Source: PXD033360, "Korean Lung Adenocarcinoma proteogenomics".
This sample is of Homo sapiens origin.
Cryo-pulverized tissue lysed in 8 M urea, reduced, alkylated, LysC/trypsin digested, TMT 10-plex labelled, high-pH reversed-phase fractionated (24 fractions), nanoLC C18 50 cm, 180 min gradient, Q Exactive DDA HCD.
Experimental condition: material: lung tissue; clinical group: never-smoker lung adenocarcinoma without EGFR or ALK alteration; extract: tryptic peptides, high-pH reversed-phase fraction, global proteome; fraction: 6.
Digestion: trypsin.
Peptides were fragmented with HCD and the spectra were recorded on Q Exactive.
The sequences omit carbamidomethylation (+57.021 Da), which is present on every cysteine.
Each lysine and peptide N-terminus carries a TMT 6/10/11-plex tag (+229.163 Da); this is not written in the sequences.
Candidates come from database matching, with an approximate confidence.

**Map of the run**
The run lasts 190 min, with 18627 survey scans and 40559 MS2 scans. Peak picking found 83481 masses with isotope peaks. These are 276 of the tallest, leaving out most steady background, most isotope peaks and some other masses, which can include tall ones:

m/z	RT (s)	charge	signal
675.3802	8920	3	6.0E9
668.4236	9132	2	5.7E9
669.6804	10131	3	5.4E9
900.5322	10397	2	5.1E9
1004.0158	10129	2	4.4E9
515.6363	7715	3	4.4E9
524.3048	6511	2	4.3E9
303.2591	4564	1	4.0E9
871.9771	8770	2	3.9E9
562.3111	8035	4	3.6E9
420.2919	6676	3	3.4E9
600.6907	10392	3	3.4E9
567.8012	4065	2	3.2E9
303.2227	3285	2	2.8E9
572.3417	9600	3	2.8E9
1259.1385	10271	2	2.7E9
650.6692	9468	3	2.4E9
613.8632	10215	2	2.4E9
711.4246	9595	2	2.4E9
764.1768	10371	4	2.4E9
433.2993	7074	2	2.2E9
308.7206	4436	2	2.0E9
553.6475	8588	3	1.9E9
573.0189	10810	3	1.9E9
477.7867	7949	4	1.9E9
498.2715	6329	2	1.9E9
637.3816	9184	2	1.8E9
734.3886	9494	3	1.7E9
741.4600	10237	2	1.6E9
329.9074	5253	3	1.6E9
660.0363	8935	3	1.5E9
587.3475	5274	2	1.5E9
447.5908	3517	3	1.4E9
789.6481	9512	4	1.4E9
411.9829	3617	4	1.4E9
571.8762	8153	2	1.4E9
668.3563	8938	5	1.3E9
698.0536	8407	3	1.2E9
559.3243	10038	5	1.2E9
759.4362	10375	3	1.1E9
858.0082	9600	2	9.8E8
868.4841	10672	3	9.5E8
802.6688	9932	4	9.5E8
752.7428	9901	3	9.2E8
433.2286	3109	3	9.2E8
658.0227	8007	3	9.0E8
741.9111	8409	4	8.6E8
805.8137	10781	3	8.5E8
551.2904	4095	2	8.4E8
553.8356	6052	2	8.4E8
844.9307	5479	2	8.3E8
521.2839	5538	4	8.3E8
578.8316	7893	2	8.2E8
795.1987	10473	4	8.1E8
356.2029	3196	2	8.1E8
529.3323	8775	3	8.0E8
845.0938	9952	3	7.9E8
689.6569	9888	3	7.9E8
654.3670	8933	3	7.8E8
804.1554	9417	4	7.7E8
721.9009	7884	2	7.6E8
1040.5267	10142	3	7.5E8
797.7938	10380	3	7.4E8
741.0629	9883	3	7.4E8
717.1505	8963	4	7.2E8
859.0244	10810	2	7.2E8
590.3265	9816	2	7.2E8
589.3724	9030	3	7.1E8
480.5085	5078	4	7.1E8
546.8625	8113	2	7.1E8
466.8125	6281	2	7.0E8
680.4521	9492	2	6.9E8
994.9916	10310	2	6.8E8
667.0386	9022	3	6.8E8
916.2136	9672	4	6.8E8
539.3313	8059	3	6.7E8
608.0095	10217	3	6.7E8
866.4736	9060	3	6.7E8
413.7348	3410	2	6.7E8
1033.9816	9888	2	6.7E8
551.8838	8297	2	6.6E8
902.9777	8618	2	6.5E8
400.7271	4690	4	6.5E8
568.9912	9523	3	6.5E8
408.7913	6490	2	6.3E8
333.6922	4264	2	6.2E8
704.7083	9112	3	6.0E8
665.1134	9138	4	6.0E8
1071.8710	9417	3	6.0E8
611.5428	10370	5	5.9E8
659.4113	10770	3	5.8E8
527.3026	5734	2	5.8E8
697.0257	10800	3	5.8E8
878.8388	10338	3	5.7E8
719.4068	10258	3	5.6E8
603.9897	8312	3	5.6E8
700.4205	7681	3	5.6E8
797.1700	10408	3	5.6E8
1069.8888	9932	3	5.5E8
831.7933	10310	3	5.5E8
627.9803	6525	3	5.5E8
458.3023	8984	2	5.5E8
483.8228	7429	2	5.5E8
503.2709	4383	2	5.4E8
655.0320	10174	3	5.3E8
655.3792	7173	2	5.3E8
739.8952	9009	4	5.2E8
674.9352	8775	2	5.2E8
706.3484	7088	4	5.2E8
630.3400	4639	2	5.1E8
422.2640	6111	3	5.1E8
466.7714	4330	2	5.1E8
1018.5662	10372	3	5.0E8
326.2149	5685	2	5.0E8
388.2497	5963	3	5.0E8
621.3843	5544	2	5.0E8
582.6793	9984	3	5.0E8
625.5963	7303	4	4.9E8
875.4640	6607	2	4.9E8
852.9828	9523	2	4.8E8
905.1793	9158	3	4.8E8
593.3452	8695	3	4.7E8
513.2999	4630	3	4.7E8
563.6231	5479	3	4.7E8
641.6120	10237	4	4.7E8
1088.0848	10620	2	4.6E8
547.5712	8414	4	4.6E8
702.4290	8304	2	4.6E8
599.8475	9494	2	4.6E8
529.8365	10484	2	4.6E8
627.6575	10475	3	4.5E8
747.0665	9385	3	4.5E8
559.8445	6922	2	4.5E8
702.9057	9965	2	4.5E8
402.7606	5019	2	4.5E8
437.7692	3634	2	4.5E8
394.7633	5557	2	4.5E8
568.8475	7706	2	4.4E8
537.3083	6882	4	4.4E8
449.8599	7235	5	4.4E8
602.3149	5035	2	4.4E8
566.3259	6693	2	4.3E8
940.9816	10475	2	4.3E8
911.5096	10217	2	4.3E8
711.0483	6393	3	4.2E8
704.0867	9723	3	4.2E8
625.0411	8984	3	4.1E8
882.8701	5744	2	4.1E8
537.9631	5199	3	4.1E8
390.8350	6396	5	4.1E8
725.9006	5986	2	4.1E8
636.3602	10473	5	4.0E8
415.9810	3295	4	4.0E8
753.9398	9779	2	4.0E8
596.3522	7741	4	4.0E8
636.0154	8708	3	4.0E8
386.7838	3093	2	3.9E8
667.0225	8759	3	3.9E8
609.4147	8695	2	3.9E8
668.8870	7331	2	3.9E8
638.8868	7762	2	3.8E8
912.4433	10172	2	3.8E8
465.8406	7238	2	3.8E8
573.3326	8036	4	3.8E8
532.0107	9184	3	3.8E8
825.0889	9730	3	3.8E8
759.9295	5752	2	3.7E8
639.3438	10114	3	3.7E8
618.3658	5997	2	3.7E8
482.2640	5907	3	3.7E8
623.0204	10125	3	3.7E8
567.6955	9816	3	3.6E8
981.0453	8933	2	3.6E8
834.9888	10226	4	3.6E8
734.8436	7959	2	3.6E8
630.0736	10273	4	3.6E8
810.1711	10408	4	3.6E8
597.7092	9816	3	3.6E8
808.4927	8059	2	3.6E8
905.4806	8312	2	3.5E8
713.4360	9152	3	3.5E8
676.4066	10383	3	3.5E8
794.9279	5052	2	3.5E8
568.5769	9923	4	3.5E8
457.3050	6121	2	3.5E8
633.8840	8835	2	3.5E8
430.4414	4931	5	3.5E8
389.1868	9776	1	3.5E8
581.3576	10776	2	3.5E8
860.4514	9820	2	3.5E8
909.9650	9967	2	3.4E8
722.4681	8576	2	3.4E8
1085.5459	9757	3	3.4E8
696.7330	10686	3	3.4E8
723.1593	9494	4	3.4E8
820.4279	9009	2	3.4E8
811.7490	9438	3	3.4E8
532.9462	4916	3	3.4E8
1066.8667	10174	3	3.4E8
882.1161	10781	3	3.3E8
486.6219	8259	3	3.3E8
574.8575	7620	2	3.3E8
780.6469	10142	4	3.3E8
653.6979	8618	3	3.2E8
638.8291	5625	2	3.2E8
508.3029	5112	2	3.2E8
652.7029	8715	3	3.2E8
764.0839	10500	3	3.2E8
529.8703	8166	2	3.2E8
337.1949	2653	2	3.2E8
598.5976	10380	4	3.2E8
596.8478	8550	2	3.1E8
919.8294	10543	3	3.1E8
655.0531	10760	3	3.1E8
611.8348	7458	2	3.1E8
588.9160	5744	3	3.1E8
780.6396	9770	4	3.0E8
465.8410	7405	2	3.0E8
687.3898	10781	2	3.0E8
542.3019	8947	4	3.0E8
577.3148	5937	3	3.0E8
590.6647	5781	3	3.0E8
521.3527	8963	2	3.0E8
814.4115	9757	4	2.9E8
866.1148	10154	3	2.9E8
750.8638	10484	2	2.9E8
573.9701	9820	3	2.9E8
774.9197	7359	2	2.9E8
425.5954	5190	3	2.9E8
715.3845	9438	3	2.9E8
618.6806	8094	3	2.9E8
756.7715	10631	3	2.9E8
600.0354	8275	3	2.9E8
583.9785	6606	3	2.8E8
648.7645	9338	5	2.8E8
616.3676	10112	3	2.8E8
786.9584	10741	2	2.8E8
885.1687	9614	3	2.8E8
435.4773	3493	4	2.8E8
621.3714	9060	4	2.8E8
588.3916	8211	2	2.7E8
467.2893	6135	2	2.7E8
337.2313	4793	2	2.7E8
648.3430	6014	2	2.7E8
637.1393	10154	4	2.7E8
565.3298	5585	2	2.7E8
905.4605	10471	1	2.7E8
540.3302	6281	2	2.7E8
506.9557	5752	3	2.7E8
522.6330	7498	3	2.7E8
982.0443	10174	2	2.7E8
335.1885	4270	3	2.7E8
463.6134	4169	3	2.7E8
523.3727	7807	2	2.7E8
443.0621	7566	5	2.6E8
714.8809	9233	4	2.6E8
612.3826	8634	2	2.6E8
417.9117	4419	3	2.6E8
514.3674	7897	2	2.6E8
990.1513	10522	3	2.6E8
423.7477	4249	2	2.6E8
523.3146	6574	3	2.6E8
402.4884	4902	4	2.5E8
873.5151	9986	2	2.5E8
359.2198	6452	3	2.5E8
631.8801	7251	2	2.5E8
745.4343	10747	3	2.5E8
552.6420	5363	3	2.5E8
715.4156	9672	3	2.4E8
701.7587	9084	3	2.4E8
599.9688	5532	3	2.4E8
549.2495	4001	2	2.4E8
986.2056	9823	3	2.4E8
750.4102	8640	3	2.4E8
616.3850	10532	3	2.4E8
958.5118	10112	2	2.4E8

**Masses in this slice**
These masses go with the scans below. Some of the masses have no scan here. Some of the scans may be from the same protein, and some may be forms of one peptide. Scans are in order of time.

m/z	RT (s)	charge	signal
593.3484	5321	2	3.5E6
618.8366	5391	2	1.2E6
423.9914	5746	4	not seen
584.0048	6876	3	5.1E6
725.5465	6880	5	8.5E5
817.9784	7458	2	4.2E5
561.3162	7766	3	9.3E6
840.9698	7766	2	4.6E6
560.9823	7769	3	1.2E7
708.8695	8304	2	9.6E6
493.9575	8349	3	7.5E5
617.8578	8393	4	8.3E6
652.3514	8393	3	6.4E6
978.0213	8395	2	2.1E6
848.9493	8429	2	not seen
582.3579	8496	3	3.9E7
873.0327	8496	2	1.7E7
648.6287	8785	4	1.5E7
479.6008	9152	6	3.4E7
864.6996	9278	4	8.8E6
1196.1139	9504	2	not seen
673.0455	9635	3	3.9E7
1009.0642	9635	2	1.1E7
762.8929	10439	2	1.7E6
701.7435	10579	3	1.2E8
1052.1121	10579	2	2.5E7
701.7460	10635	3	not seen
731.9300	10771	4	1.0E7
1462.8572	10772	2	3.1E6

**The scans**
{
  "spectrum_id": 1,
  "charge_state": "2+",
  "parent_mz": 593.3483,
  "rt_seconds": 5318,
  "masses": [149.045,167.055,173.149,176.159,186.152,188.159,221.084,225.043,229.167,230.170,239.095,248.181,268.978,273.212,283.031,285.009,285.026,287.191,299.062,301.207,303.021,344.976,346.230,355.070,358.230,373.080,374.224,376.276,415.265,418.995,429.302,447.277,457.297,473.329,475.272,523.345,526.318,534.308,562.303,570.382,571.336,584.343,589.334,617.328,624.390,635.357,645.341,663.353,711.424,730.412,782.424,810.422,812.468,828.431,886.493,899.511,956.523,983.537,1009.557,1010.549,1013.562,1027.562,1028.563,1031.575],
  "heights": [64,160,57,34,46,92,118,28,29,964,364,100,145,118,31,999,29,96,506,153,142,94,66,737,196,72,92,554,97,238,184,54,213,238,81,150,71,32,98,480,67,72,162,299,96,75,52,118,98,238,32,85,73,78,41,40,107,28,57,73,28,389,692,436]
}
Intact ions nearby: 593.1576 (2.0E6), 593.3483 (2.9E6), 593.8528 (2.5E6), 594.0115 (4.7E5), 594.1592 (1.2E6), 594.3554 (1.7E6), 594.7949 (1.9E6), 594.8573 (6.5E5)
Labelled peaks:
230.170 whole tag
287.191 b1
346.230 a2
374.224 b2
376.276 y1
447.277 a3
475.272 b3
523.345 y2
534.308 a4
562.303 b4
584.343 prec-H2O^2
624.390 y3
635.357 a5
645.341 b5-H2O
663.353 b5
711.424 y4
782.424 a6
810.422 b6
812.468 y5
899.511 y6
Proposed sequence: GSTSTFK, probability 99%

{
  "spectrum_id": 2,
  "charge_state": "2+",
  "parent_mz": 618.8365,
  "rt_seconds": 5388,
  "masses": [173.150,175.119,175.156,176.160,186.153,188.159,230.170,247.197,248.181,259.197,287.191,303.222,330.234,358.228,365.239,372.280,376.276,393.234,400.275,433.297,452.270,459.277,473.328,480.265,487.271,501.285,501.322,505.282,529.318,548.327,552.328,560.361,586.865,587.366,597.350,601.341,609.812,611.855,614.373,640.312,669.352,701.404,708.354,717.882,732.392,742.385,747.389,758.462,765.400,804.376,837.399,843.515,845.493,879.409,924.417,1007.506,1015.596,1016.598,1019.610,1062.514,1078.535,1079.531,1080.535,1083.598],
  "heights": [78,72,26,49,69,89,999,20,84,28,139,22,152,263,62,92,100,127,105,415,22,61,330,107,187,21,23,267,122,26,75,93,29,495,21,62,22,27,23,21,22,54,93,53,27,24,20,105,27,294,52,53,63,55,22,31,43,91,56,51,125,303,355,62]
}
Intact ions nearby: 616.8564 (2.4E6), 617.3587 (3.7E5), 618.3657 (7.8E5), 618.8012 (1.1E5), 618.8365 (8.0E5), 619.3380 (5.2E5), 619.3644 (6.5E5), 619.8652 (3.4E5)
Labelled peaks:
230.170 whole tag
259.197 a1
287.191 b1
372.280 a2
376.276 y1
400.275 b2
433.297 y2
501.322 a3
529.318 b3
548.327 y3
708.354 y4
804.376 b5
837.399 y5
Proposed sequence: GLECDGK, probability 99%
Probable co-eluting peptide: YSPTSPK [z=2] - y2 473.328, b2 480.265, y3 560.361, y5 758.462, b5 765.400, y6 845.493

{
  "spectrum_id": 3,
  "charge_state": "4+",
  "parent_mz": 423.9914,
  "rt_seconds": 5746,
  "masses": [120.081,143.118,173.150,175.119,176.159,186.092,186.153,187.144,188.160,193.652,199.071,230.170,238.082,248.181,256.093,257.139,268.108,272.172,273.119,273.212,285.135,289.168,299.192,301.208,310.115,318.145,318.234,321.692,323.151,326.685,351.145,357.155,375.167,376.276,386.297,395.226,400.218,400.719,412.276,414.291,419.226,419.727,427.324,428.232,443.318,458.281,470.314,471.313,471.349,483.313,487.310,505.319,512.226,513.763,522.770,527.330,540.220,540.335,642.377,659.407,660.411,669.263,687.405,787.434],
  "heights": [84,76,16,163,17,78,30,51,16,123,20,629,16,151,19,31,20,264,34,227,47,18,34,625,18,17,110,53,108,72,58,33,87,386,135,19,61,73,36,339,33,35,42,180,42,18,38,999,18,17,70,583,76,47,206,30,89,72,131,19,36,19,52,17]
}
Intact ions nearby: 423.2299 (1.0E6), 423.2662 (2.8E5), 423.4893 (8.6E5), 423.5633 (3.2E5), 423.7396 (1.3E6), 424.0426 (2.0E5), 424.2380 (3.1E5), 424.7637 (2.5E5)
Labelled peaks: no ion series assigned
Proposed sequence: no reliable match

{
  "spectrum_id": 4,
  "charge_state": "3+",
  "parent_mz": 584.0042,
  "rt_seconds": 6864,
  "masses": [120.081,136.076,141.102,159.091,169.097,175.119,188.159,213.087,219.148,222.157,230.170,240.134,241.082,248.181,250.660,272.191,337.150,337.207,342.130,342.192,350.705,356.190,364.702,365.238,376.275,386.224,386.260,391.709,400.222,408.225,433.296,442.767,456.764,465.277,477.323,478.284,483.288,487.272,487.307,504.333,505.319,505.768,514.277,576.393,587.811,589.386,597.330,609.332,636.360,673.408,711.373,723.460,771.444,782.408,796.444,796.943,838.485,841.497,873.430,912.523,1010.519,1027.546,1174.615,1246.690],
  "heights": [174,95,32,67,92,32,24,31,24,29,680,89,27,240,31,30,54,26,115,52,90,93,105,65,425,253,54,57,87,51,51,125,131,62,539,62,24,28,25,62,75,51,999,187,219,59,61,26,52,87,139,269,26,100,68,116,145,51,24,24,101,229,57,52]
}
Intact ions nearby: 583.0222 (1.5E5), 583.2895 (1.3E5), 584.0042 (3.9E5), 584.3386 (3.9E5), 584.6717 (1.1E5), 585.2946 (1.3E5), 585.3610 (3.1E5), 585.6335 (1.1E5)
Labelled peaks:
120.081 F immonium
230.170 whole tag
250.660 b2^2
356.190 b4-NH3^2
364.702 b4^2
376.275 y1
391.709 b5-NH3^2
400.222 b5^2
456.764 b6^2
477.323 y2
483.288 b2-NH3
505.768 b7-NH3^2
514.277 b7^2
576.393 y3
587.811 b8^2
597.330 b3-NH3
711.373 b4-NH3
723.460 y4
782.408 b5-NH3
838.485 y5
912.523 b6
1010.519 b7-NH3
1027.546 b7
1174.615 b8
Proposed sequence: NRNNALDFVTK, probability 99%

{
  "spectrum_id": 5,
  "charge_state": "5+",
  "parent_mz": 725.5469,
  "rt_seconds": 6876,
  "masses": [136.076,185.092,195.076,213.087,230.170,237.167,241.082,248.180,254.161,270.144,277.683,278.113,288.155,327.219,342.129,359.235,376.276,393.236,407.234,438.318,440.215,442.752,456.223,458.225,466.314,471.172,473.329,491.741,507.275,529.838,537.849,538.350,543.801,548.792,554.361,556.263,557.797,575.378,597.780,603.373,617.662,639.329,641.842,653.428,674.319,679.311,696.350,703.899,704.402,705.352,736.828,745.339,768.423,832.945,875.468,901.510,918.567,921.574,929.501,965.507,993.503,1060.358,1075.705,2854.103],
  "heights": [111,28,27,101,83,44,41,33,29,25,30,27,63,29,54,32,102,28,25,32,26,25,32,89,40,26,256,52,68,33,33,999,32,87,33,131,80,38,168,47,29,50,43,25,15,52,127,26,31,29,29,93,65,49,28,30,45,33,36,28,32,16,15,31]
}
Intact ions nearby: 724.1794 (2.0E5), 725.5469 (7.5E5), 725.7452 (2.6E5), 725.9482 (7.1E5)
Labelled peaks:
136.076 Y immonium
185.092 int PD-CO
213.087 int PD
230.170 whole tag
237.167 y2^2
254.161 int PR
277.683 b3-H3PO4^2
278.113 int YN
327.219 b4-H3PO4^2
342.129 int PDE
359.235 y7^3
376.276 y1
407.234 b5-H3PO4^2
442.752 b6-H3PO4^2
456.223 b5^2
466.314 int PRVI
471.172 int PDEE
473.329 y2
491.741 b6^2
507.275 b7-H3PO4^2
529.838 y7-NH3^2
538.350 y7^2
554.361 b3-H3PO4
556.263 b7^2
557.797 b8-H3PO4^2
597.780 b8-H2O^2
603.373 int PRVIH
639.329 b9-H3PO4^2
653.428 b4-H3PO4
679.311 b9-H2O^2
696.350 b10-H3PO4^2
703.899 y10^2
704.402 y10^2+i
736.828 b10-NH3^2
745.339 b10^2
768.423 y11^2
832.945 y12^2
Proposed sequence: RVS[+79.9663]VCAETYNPDEEEEDTDPRVIHPK, probability 95%

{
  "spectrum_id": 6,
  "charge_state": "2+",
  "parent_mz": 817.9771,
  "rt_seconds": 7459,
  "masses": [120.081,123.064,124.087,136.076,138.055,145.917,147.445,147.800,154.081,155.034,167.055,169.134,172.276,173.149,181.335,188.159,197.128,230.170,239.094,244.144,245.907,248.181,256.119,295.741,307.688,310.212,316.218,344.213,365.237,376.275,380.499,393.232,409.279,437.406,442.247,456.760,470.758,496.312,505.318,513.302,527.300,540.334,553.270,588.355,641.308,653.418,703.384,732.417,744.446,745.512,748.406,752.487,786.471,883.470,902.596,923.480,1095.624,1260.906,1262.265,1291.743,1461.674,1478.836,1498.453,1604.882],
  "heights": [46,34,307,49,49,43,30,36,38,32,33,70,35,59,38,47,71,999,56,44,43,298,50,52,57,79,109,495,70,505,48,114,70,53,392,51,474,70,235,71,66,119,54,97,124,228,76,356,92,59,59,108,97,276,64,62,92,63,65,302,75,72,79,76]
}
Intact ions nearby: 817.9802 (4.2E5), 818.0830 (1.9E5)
Labelled peaks:
136.076 Y immonium
230.170 whole tag
310.212 int PVL
316.218 a1
344.213 b1
376.275 y1
409.279 int PVLV
496.312 int PVLVS
505.318 y2
540.334 b3
653.418 b4
752.487 b5
883.470 y5
1095.624 y7
1291.743 y9
Proposed sequence: NPVLVSQYEK, probability 98%

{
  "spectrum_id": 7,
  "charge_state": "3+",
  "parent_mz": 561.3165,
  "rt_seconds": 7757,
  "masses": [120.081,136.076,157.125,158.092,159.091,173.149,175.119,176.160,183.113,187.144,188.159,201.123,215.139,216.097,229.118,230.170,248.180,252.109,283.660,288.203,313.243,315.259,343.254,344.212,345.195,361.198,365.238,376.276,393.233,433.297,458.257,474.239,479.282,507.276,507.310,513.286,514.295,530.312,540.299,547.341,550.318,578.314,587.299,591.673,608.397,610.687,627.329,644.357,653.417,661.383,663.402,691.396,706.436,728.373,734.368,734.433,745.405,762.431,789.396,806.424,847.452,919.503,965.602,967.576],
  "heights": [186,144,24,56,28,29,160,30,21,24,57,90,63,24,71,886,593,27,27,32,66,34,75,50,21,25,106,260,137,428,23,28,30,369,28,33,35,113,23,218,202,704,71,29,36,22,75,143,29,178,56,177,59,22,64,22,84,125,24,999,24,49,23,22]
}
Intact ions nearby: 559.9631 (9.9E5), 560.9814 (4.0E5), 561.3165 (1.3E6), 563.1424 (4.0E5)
Labelled peaks:
136.076 Y immonium
187.144 int LT-CO
201.123 int LD-CO
215.139 int LT
216.097 int TN
229.118 int LD
230.170 whole tag
365.238 a1
376.276 y1
393.233 b1
433.297 y2
479.282 a2
507.276 b2
530.312 y3-NH3
547.341 y3
550.318 a3
578.314 b3
644.357 y4-NH3
661.383 y4
663.402 a4
691.396 b4
745.405 y5-NH3
762.431 y5
789.396 b5-NH3
806.424 b5
919.503 b6
Proposed sequence: YNALDLTNNGK via the M+1 peak, probability 99%

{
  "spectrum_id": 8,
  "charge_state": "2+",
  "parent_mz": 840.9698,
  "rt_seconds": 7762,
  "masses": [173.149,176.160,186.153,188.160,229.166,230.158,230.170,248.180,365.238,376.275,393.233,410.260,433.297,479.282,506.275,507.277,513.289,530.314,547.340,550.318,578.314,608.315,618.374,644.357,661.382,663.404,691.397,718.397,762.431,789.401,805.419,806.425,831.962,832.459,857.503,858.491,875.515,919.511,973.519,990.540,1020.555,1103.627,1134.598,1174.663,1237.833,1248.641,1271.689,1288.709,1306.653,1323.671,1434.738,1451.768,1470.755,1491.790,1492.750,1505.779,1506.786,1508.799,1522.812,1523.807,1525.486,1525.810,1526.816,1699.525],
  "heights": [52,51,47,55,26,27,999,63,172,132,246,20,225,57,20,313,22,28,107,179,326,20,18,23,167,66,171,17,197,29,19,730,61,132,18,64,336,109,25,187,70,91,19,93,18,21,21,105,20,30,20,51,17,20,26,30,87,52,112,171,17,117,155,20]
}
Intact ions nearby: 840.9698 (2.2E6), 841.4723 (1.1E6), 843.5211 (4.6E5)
Labelled peaks:
230.170 whole tag
365.238 a1
376.275 y1
393.233 b1
433.297 y2
479.282 a2
507.277 b2
530.314 y3-NH3
547.340 y3
550.318 a3
578.314 b3
644.357 y4-NH3
661.382 y4
663.404 a4
691.397 b4
762.431 y5
789.401 b5-NH3
806.425 b5
831.962 prec-H2O^2
832.459 prec-NH3^2
857.503 y6-H2O
858.491 y6-NH3
875.515 y6
919.511 b6
973.519 y7-NH3
990.540 y7
1020.555 b7
1103.627 y8
1134.598 b8
1174.663 y9
1248.641 b9
1271.689 y10-NH3
1288.709 y10
Proposed sequence: YNALDLTNNGK, probability 99%

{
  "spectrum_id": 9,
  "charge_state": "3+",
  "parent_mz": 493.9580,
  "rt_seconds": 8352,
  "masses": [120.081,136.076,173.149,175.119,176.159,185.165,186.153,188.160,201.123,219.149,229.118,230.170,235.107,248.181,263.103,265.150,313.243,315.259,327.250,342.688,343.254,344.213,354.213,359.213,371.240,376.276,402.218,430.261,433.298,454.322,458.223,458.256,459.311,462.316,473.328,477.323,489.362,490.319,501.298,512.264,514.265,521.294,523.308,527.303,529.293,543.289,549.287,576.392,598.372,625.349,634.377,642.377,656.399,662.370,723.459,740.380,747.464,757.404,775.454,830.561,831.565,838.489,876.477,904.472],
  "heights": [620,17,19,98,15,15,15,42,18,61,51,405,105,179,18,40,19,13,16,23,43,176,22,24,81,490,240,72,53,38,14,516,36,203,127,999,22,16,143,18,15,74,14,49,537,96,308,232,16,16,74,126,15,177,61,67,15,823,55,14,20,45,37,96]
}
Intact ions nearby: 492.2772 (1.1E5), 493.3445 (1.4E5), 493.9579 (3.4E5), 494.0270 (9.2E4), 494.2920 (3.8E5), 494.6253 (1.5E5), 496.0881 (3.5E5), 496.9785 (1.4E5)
Relative to scan 4, the neutral mass is about 270.14 Da lighter. Shared peaks include that scan's y1, y2, y3, y4 and y5. Moved by the same mass: that scan's b6 to 642.377 (b4 here), b7 to 757.404 (b5 here), b8 to 904.472 (b6 here).
Labelled peaks:
120.081 F immonium
201.123 int VT
229.118 int LD
230.170 whole tag
235.107 int DF-CO
263.103 int DF
344.213 b1
376.276 y1
430.261 a2
458.256 b2
459.311 y2-H2O
477.323 y2
501.298 a3
512.264 b3-NH3
529.293 b3
576.392 y3
625.349 b4-NH3
642.377 b4
723.459 y4
740.380 b5-NH3
757.404 b5
838.489 y5
876.477 a6
904.472 b6
Proposed sequence: NNALDFVTK, probability 99%

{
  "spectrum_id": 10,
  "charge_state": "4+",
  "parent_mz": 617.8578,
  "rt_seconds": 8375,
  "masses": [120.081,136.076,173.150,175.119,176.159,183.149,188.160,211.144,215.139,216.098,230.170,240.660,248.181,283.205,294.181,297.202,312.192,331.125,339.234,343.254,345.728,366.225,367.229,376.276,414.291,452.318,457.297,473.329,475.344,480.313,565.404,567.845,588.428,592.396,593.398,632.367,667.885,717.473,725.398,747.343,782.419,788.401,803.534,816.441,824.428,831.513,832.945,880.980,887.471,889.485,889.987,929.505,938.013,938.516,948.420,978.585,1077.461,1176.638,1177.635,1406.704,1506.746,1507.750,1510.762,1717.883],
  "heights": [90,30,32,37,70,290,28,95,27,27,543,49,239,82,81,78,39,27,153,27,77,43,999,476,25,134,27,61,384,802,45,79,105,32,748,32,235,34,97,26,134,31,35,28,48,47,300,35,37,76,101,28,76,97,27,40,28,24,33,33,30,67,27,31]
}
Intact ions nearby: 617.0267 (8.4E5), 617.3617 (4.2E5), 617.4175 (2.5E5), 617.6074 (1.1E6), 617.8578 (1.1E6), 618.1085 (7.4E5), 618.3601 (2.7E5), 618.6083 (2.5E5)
Labelled peaks:
120.081 F immonium
183.149 int LP-CO
211.144 int LP
215.139 int LT
216.098 int TN
230.170 whole tag
240.660 b2^2
294.181 int PLT-H2O
297.202 b3^2
312.192 int PLT
331.125 int TND
339.234 a1
345.728 b4^2
367.229 b1
376.276 y1
452.318 a2
475.344 y2
480.313 b2
565.404 a3
567.845 y7^2
588.428 y3
593.398 b3
632.367 y8^2
667.885 y9^2
717.473 y4
725.398 y10^2
782.419 y11^2
803.534 b5
824.428 y12-NH3^2
831.513 y5
832.945 y12^2
880.980 y13-NH3^2
889.485 y13^2
889.987 y13^2+i
929.505 y14-NH3^2
938.013 y14^2
938.516 y14^2+i
978.585 y6
Proposed sequence: HILPLTNDAERFNEIVK via the M+1 peak, probability 99%

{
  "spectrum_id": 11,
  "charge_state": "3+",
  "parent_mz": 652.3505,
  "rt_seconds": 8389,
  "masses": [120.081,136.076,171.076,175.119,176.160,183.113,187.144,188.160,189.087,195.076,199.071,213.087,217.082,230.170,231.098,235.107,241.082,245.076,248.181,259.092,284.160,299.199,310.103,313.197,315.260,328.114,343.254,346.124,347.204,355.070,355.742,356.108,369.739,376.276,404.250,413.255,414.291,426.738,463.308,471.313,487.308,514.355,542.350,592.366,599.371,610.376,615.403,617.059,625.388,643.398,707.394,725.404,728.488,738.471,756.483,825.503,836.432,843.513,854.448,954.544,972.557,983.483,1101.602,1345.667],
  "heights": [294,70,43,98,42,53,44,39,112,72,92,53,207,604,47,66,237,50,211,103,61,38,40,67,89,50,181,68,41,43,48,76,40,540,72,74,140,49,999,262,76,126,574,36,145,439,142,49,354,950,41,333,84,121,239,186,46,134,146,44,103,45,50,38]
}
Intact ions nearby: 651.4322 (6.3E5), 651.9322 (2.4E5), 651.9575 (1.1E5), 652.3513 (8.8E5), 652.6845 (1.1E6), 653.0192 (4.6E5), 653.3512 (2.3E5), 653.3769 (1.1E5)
Labelled peaks:
120.081 F immonium
189.087 int SE-CO
199.071 int SE-H2O
217.082 int SE
230.170 whole tag
231.098 int EE-CO
235.107 int FS
241.082 int EE-H2O
245.076 int ED
259.092 int EE
315.260 a1
328.114 int SEE-H2O
343.254 b1
346.124 int SEE
376.276 y1
414.291 b2
463.308 y2
471.313 b3
514.355 a4
542.350 b4
592.366 y3-H2O
610.376 y3
615.403 a5
625.388 b5-H2O
643.398 b5
707.394 y4-H2O
725.404 y4
728.488 a6
738.471 b6-H2O
756.483 b6
825.503 b7-H2O
836.432 y5-H2O
843.513 b7
854.448 y5
954.544 b8-H2O
972.557 b8
983.483 y6
1101.602 b9
1345.667 b11
Proposed sequence: LAGATISEEEDFSK, probability 99%

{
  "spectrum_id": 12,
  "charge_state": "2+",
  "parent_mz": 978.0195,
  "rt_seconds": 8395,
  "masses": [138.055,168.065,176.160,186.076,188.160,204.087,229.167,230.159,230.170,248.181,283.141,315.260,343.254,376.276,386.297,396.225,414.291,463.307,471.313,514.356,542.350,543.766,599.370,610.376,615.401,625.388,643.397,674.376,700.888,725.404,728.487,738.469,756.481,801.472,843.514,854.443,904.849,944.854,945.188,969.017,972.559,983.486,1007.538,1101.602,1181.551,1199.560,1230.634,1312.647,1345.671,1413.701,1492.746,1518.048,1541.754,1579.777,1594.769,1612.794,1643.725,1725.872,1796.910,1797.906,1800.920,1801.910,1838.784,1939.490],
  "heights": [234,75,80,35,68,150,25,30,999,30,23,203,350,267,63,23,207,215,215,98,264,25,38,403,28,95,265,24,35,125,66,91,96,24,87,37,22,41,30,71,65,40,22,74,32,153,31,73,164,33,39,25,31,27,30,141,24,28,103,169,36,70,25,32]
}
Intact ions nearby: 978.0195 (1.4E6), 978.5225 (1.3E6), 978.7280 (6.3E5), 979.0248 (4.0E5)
The same neutral mass as scan 11, in a different charge state and at about the same time. The peaks in common include that scan's b9, b11, y1, y2, y3, y4, y5 and y6.
Labelled peaks:
230.170 whole tag
315.260 a1
343.254 b1
376.276 y1
386.297 a2
414.291 b2
463.307 y2
471.313 b3
514.356 a4
542.350 b4
610.376 y3
615.401 a5
625.388 b5-H2O
643.397 b5
725.404 y4
728.487 a6
738.469 b6-H2O
756.481 b6
843.514 b7
854.443 y5
969.017 prec-H2O^2
972.559 b8
983.486 y6
1101.602 b9
1181.551 y8-H2O
1199.560 y8
1230.634 b10
1312.647 y9
1345.671 b11
1413.701 y10
1492.746 b12
1541.754 y12
1579.777 b13
1594.769 y13-H2O
1612.794 y13
Proposed sequence: LAGATISEEEDFSK, probability 99%

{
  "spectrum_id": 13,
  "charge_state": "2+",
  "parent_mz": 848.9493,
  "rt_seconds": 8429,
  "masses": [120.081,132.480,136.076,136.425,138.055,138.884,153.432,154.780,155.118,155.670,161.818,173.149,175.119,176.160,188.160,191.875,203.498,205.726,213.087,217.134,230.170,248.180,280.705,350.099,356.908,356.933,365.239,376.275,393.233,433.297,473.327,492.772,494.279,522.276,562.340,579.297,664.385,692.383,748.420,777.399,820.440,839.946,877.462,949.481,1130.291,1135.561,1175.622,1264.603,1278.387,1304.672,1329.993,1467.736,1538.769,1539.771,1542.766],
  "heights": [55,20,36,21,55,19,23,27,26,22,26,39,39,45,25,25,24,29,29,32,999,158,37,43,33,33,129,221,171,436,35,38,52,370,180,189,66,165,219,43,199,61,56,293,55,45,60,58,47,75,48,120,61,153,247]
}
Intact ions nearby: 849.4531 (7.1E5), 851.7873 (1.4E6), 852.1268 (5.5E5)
Labelled peaks:
136.076 Y immonium
230.170 whole tag
365.239 a1
376.275 y1
393.233 b1
433.297 y2
494.279 a2
522.276 b2
562.340 y3
579.297 b3
664.385 a4
692.383 b4
748.420 y4
820.440 b5
839.946 prec-H2O^2
877.462 y5
949.481 b6
1135.561 b7
1175.622 y8
1264.603 b8
1304.672 y9
Proposed sequence: YEGLQEWEGK, probability 99%

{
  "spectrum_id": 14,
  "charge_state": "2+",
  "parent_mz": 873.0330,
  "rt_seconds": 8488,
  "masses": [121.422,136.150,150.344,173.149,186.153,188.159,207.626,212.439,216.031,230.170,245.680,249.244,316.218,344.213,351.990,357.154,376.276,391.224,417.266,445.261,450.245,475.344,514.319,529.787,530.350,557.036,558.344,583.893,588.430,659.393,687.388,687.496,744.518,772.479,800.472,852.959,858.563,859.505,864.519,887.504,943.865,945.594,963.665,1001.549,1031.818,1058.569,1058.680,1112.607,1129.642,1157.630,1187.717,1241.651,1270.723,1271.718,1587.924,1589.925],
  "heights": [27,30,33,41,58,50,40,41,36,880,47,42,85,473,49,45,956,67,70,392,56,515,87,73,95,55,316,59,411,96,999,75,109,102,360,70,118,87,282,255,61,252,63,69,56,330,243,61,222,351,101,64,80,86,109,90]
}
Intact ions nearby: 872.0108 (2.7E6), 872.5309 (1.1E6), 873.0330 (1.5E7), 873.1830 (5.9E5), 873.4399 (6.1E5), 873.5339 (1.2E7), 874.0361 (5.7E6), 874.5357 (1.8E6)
Labelled peaks:
230.170 whole tag
316.218 a1
344.213 b1
376.276 y1
417.266 a2
445.261 b2
475.344 y2
530.350 a3
558.344 b3
588.430 y3
659.393 a4
687.388 b4
687.496 y4
744.518 y5
772.479 a5
800.472 b5
858.563 y6
859.505 a6
864.519 prec-NH3^2
887.504 b6
945.594 y7
1001.549 b7
1058.569 b8
1058.680 y8
1129.642 a9
1157.630 b9
1187.717 y9
1270.723 b10
1271.718 b10+i
Proposed sequence: NTLELSNGVIVK, probability 99%

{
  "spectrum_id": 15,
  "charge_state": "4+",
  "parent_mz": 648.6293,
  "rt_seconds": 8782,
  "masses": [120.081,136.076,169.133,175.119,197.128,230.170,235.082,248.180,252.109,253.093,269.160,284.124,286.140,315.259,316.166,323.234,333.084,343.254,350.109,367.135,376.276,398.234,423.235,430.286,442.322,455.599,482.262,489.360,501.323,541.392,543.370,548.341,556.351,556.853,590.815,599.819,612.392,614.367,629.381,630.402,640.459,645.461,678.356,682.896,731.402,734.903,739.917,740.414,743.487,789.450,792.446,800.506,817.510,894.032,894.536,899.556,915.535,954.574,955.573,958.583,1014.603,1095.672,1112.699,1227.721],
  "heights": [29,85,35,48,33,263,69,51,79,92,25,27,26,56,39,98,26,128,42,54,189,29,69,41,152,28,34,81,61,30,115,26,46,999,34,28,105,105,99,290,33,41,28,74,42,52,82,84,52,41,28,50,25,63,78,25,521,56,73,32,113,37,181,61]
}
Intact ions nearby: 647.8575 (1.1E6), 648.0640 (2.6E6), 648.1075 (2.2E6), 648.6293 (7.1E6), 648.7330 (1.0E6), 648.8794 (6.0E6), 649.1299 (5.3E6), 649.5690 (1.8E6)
Labelled peaks:
169.133 int PV-CO
197.128 int PV
230.170 whole tag
252.109 int NH
253.093 int HD
286.140 int IGD
315.259 a1
323.234 y3^2
343.254 b1
367.135 int NHD
376.276 y1
442.322 b2
455.599 y10^3
489.360 y2
543.370 b3
548.341 y8-NH3^2
556.853 y8^2
612.392 b4-H2O
614.367 y9^2
630.402 b4
645.461 y3
682.896 b11^2
731.402 b12-H2O^2
739.917 y11^2
740.414 y11^2+i
743.487 b5
789.450 y12^2
800.506 b6
817.510 y5
899.556 y6-NH3
915.535 b7
1014.603 b8
1112.699 y8
1227.721 b10
Proposed sequence: LVTSIGDVVNHDPVVGDRLK, probability 99%

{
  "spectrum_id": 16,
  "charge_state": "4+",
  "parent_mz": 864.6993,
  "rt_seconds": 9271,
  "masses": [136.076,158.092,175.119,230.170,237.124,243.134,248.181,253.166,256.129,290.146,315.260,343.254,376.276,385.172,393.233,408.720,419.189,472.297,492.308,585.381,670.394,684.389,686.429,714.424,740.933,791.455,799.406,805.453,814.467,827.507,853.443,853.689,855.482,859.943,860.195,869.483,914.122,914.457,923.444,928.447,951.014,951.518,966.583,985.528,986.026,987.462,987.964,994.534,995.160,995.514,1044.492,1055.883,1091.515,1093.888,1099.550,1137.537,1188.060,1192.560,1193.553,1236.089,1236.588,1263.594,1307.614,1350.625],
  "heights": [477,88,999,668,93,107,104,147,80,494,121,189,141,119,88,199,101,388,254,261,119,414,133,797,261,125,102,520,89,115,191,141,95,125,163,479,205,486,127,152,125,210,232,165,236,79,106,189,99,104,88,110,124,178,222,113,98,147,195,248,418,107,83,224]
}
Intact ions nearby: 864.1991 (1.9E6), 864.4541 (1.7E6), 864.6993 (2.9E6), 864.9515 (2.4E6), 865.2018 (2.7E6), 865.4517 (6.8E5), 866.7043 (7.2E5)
Labelled peaks:
136.076 Y immonium
158.092 y1-NH3
175.119 y1
230.170 whole tag
243.134 int EL
256.129 int PTG
290.146 y2
315.260 a1
343.254 b1
385.172 int PTGE
408.720 y6^2
419.189 y3
472.297 b2
492.308 b6^2
585.381 b3
684.389 b10^2
686.429 a4
714.424 b4
740.933 b11^2
799.406 y6-NH3
805.453 b12^2
827.507 b5
859.943 prec-NH3^4
860.195 prec-NH3^4+i
869.483 b13^2
914.122 y23^3
914.457 y23^3+i
928.447 y7-NH3
951.014 b14^2
951.518 b14^2+i
966.583 b6-NH3
985.528 b15-H2O^2
986.026 b15-NH3^2
987.462 y16^2
987.964 y16^2+i
994.534 b15^2
1091.515 y8-NH3
1093.888 b26^3
1192.560 y9-NH3
1193.553 y9-NH3+i
1236.089 y21^2
1236.588 y21^2+i
1263.594 y10-NH3
1350.625 y11-NH3
Proposed sequence: LELELRPTGEIEQYSVSATYELQREDR via the M+2 peak, probability 99%

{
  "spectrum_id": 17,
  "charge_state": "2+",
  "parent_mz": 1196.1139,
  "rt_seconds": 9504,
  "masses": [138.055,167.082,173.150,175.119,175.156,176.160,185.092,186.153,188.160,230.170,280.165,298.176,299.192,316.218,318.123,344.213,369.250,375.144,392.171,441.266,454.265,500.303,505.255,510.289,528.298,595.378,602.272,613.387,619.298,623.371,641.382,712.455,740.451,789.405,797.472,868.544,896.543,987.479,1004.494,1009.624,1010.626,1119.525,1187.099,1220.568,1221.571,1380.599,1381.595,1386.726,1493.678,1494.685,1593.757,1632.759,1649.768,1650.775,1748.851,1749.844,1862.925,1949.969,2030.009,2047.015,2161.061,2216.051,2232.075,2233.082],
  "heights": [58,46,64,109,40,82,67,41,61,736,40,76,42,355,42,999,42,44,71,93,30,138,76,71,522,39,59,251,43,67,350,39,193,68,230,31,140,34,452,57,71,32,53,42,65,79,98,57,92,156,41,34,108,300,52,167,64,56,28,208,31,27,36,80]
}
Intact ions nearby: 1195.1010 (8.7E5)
Labelled peaks:
167.082 int PS-H2O
175.119 y1
185.092 int PS
230.170 whole tag
280.165 int PSI-H2O
298.176 int PSI
316.218 a1
318.123 y2-NH3
344.213 b1
369.250 int IVGV
375.144 y3-NH3
392.171 y3
441.266 b2
454.265 int PSIVG
500.303 a3
505.255 y4
510.289 b3-H2O
528.298 b3
602.272 y5-NH3
613.387 a4
619.298 y5
623.371 b4-H2O
641.382 b4
712.455 a5
740.451 b5
789.405 y7
797.472 b6
868.544 a7
896.543 b7
1004.494 y9
1009.624 b8
1010.626 b8+i
1119.525 y10
1220.568 y11
1221.571 y11+i
1380.599 y12
1381.595 y12+i
1493.678 y13
1494.685 y13+i
1632.759 y15-NH3
1649.768 y15
1650.775 y15+i
1748.851 y16
1749.844 y16+i
Proposed sequence: NPSIVGVLCTDSQGLNLGCR via the M+2 peak, probability 99%

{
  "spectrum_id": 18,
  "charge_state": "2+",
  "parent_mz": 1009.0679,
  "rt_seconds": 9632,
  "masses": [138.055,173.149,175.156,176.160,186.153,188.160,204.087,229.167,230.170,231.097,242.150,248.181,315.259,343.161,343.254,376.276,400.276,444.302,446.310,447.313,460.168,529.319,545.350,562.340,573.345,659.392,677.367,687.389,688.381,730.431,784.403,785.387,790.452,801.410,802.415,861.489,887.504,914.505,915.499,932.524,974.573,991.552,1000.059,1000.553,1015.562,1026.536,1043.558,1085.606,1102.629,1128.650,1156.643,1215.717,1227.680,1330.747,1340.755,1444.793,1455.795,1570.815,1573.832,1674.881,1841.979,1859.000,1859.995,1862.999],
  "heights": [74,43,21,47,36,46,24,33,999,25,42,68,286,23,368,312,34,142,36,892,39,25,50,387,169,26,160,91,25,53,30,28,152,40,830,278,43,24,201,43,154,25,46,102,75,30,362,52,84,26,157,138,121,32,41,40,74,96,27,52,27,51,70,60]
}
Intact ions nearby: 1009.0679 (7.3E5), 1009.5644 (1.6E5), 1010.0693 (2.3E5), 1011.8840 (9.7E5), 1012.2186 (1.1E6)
Labelled peaks:
230.170 whole tag
231.097 int TE
242.150 int IQ
315.259 a1
343.161 int NDI
343.254 b1
376.276 y1
444.302 b2
447.313 y2
460.168 int TEND
545.350 a3
562.340 y3
573.345 b3
659.392 a4
677.367 y4
687.389 b4
784.403 b5-H2O
785.387 b5-NH3
790.452 y5
802.415 b5
861.489 y6
887.504 a6
915.499 b6
974.573 y7
1000.059 prec-H2O^2
1000.553 prec-NH3^2
1015.562 a7
1026.536 b7-NH3
1043.558 b7
1085.606 y8-NH3
1102.629 y8
1128.650 a8
1156.643 b8
1215.717 y9
1227.680 b9
1330.747 y10
1340.755 b10
1444.793 y11
1455.795 b11
1570.815 b12
1573.832 y12
1674.881 y13
Proposed sequence: ITENDIQIALDDAK, probability 99%

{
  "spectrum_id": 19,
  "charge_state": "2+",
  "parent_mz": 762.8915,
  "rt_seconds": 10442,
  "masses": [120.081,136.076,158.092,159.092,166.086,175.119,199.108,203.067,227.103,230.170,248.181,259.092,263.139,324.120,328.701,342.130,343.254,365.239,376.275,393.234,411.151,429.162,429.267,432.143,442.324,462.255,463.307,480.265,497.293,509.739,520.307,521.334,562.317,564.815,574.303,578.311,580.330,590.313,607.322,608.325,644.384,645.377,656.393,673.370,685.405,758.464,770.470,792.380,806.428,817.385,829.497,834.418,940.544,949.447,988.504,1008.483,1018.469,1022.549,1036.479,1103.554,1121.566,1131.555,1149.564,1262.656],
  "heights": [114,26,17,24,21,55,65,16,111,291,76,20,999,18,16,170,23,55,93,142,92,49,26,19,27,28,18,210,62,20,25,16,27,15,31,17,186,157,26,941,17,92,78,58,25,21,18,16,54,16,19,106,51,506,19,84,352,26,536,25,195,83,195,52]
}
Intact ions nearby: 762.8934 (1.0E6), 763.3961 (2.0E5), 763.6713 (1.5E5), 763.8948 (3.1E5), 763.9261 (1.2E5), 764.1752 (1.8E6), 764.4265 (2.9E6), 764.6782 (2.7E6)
Labelled peaks:
120.081 F immonium
136.076 Y immonium
166.086 y1
199.108 int PE-CO
203.067 int DS
227.103 int PE
230.170 whole tag
263.139 y2
324.120 int PED-H2O
342.130 int PED
365.239 a1
393.234 b1
429.162 int PEDS
462.255 b2-H2O
480.265 b2
580.330 a3
590.313 b3-H2O
608.325 b3
806.428 a5
834.418 b5
949.447 b6
1008.483 a7
1018.469 b7-H2O
1036.479 b7
1121.566 a8
1131.555 b8-H2O
1149.564 b8
1262.656 b9
Proposed sequence: YSQPEDSLIPF, probability 99%

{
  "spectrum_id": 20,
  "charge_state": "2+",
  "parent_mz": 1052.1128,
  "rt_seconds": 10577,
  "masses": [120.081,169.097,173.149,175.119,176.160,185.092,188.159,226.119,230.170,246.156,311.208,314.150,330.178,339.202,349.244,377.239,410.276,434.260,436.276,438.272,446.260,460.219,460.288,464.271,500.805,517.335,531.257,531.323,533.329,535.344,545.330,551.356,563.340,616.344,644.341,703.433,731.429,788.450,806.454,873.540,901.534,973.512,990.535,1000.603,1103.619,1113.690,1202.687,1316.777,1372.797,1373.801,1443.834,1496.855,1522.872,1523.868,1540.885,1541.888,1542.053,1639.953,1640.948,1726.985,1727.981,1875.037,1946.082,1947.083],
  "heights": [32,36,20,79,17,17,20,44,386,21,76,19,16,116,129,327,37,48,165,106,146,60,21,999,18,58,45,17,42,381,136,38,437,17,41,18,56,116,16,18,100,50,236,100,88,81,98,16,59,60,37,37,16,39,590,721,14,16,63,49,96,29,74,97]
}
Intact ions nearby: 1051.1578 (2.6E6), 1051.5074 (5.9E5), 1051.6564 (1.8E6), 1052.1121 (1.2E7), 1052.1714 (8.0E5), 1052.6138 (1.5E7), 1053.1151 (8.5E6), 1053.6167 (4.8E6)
Labelled peaks:
120.081 F immonium
169.097 int PA
175.119 y1
185.092 int PS
226.119 int PAG
230.170 whole tag
246.156 y2
330.178 y3-NH3
339.202 int PAGI
349.244 a1
377.239 b1
436.276 a2
438.272 int PAGIV
446.260 b2-H2O
460.219 int PSFQ
460.288 y4
464.271 b2
531.257 int PSFQA
531.323 y5
535.344 a3
545.330 b3-H2O
551.356 int PAGIVI
563.340 b3
644.341 int PSFQAL
703.433 a5
731.429 b5
788.450 b6
806.454 y7
873.540 a7
901.534 b7
973.512 y9-NH3
990.535 y9
1000.603 b8
1103.619 y10
1113.690 b9
1202.687 y11
1372.797 y13
1373.801 y13+i
1443.834 y14
1522.872 y15-H2O
1523.868 y15-NH3
1540.885 y15
1541.888 y15+i
1639.953 y16
1726.985 y17
1727.981 y17+i
Proposed sequence: FSVPAGIVIPSFQALTAR, probability 99%

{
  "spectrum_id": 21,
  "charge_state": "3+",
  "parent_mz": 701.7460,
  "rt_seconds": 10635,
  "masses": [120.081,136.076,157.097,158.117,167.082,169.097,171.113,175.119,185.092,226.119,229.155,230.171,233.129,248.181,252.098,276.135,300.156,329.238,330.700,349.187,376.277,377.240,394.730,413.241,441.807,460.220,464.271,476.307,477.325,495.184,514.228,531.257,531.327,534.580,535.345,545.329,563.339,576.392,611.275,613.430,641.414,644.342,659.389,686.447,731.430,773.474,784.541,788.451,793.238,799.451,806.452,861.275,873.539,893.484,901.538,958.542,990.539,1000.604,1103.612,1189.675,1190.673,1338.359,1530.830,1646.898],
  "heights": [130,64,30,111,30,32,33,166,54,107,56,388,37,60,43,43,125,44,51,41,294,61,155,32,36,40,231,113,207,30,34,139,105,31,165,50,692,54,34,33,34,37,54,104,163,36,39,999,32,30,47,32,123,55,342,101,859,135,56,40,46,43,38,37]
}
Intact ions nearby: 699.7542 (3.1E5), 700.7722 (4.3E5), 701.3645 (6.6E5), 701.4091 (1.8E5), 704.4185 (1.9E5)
The same neutral mass as scan 20, at another charge. Shared peaks include that scan's b6, b7, b8, y1, y5, y7, y9 and y10.
Labelled peaks:
120.081 F immonium
157.097 int PS-CO
167.082 int PS-H2O
169.097 int PA
171.113 int GI
175.119 y1
185.092 int PS
226.119 int PAG
230.171 whole tag
276.135 int FQ
377.240 b1
460.220 int PSFQ
464.271 b2
531.257 int PSFQA
531.327 y5
535.345 a3
545.329 b3-H2O
563.339 b3
644.342 int PSFQAL
659.389 y6
731.430 b5
788.451 b6
806.452 y7
873.539 a7
893.484 y8
901.538 b7
990.539 y9
1000.604 b8
1103.612 y10
Proposed sequence: FSVPAGIVIPSFQALTAR, probability 99%

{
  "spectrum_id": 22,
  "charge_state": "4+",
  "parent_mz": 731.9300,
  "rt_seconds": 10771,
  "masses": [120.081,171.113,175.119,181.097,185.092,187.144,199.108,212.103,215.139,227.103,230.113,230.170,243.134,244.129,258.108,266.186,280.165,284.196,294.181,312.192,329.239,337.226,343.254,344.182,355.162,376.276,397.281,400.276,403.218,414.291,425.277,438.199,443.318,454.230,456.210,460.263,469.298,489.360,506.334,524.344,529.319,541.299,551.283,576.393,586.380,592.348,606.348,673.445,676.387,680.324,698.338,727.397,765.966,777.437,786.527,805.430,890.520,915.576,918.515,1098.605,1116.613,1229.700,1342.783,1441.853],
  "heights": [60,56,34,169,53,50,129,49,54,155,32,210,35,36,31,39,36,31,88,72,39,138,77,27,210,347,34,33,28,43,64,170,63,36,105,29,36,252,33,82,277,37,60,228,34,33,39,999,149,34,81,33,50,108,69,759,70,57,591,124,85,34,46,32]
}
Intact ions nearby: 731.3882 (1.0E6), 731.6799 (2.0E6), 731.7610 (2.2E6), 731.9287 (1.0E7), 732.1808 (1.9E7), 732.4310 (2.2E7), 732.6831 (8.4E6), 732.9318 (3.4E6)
Labelled peaks:
120.081 F immonium
171.113 int PT-CO
181.097 int PT-H2O
185.092 int PS
187.144 int TI-CO
199.108 int PT
212.103 int QT-H2O
215.139 int TI
227.103 int PE
230.113 int QT
230.170 whole tag
243.134 int EL
258.108 int EQ
294.181 int LPT-H2O
312.192 int LPT
337.226 y4^2
343.254 b1
344.182 int TIE
355.162 int PEQ
376.276 y1
414.291 b2
425.277 int LPTI
454.230 int VPEQ
456.210 int PEQT
489.360 y2
524.344 int PTIIV
529.319 b3
576.393 y3
673.445 y4
676.387 b4
698.338 int PEQTIE
777.437 a5
786.527 y5
805.430 b5
890.520 a6
915.576 y6
918.515 b6
1098.605 b8-H2O
1116.613 b8
1229.700 b9
1342.783 b10
1441.853 b11
Proposed sequence: IADFELPTIIVPEQTIEIPSIK, probability 99%

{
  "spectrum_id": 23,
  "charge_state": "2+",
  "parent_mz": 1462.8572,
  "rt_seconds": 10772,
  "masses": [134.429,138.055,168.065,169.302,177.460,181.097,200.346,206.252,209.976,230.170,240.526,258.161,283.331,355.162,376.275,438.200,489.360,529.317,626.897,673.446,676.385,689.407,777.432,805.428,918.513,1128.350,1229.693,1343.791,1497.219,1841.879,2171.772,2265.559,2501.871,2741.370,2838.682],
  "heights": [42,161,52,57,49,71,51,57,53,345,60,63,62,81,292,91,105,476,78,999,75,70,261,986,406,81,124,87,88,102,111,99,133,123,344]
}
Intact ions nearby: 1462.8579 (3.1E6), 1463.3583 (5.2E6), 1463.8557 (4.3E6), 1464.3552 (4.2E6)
The same neutral mass as scan 22, at another charge and at about the same time. Shared peaks include scan 22's b3, b4, b5, b6, b9, y1, y2 and y4.
Labelled peaks:
230.170 whole tag
355.162 int PEQ
376.275 y1
489.360 y2
529.317 b3
673.446 y4
676.385 b4
777.432 a5
805.428 b5
918.513 b6
1229.693 b9
Proposed sequence: IADFELPTIIVPEQTIEIPSIK, probability 90%

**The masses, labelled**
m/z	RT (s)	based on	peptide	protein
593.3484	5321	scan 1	GSTSTFK	ITGB6
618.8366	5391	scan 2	GLECDGK	INHBA
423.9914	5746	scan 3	unassigned	-
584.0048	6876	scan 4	NRNNALDFVTK	APOB
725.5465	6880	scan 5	RVS[+79.9663]VCAETYNPDEEEEDTDPRVIHPK	PRKAR2A
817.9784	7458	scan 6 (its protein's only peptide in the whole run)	NPVLVSQYEK	AMZ2 (rests on one peptide)
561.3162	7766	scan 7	YNALDLTNNGK via the M+1 peak	APOB
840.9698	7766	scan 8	YNALDLTNNGK	APOB
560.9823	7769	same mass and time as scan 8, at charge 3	YNALDLTNNGK	APOB
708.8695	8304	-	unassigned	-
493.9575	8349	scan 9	NNALDFVTK	APOB
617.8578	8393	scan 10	HILPLTNDAERFNEIVK via the M+1 peak	ITGB6
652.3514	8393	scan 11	LAGATISEEEDFSK	ITGB6
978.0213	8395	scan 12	LAGATISEEEDFSK	ITGB6
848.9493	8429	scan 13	YEGLQEWEGK	APOB
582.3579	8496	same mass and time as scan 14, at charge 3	NTLELSNGVIVK	APOB
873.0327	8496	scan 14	NTLELSNGVIVK	APOB
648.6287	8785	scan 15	LVTSIGDVVNHDPVVGDRLK	PYGB
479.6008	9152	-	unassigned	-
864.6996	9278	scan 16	LELELRPTGEIEQYSVSATYELQREDR via the M+2 peak	APOB
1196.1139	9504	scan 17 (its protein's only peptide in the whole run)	NPSIVGVLCTDSQGLNLGCR via the M+2 peak	LAMTOR5 (rests on one peptide)
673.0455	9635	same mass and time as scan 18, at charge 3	ITENDIQIALDDAK	APOB
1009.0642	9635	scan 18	ITENDIQIALDDAK	APOB
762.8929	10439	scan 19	YSQPEDSLIPF	APOB
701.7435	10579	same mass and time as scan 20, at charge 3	FSVPAGIVIPSFQALTAR	APOB
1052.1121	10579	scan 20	FSVPAGIVIPSFQALTAR	APOB
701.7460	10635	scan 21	FSVPAGIVIPSFQALTAR	APOB
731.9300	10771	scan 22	IADFELPTIIVPEQTIEIPSIK	APOB
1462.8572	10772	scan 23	IADFELPTIIVPEQTIEIPSIK	APOB

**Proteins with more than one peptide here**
- Scans 1, 10, 11 and 12: 3 peptides of Integrin beta-6 (ITGB6, P18564). These scans cover residues 212-228, 651-664 and 764-770 of its 788 residues.
- Scans 4, 7, 8, 9, 13, 14, 16, 18, 19, 20, 21, 22 and 23: 10 peptides of Apolipoprotein B-100 (APOB, P04114). These scans cover residues 1001-1027, 1803-1813, 2151-2164, 2865-2876, 3211-3221, 3800-3810, 3847-3886 and 3964-3973 of its 4563 residues.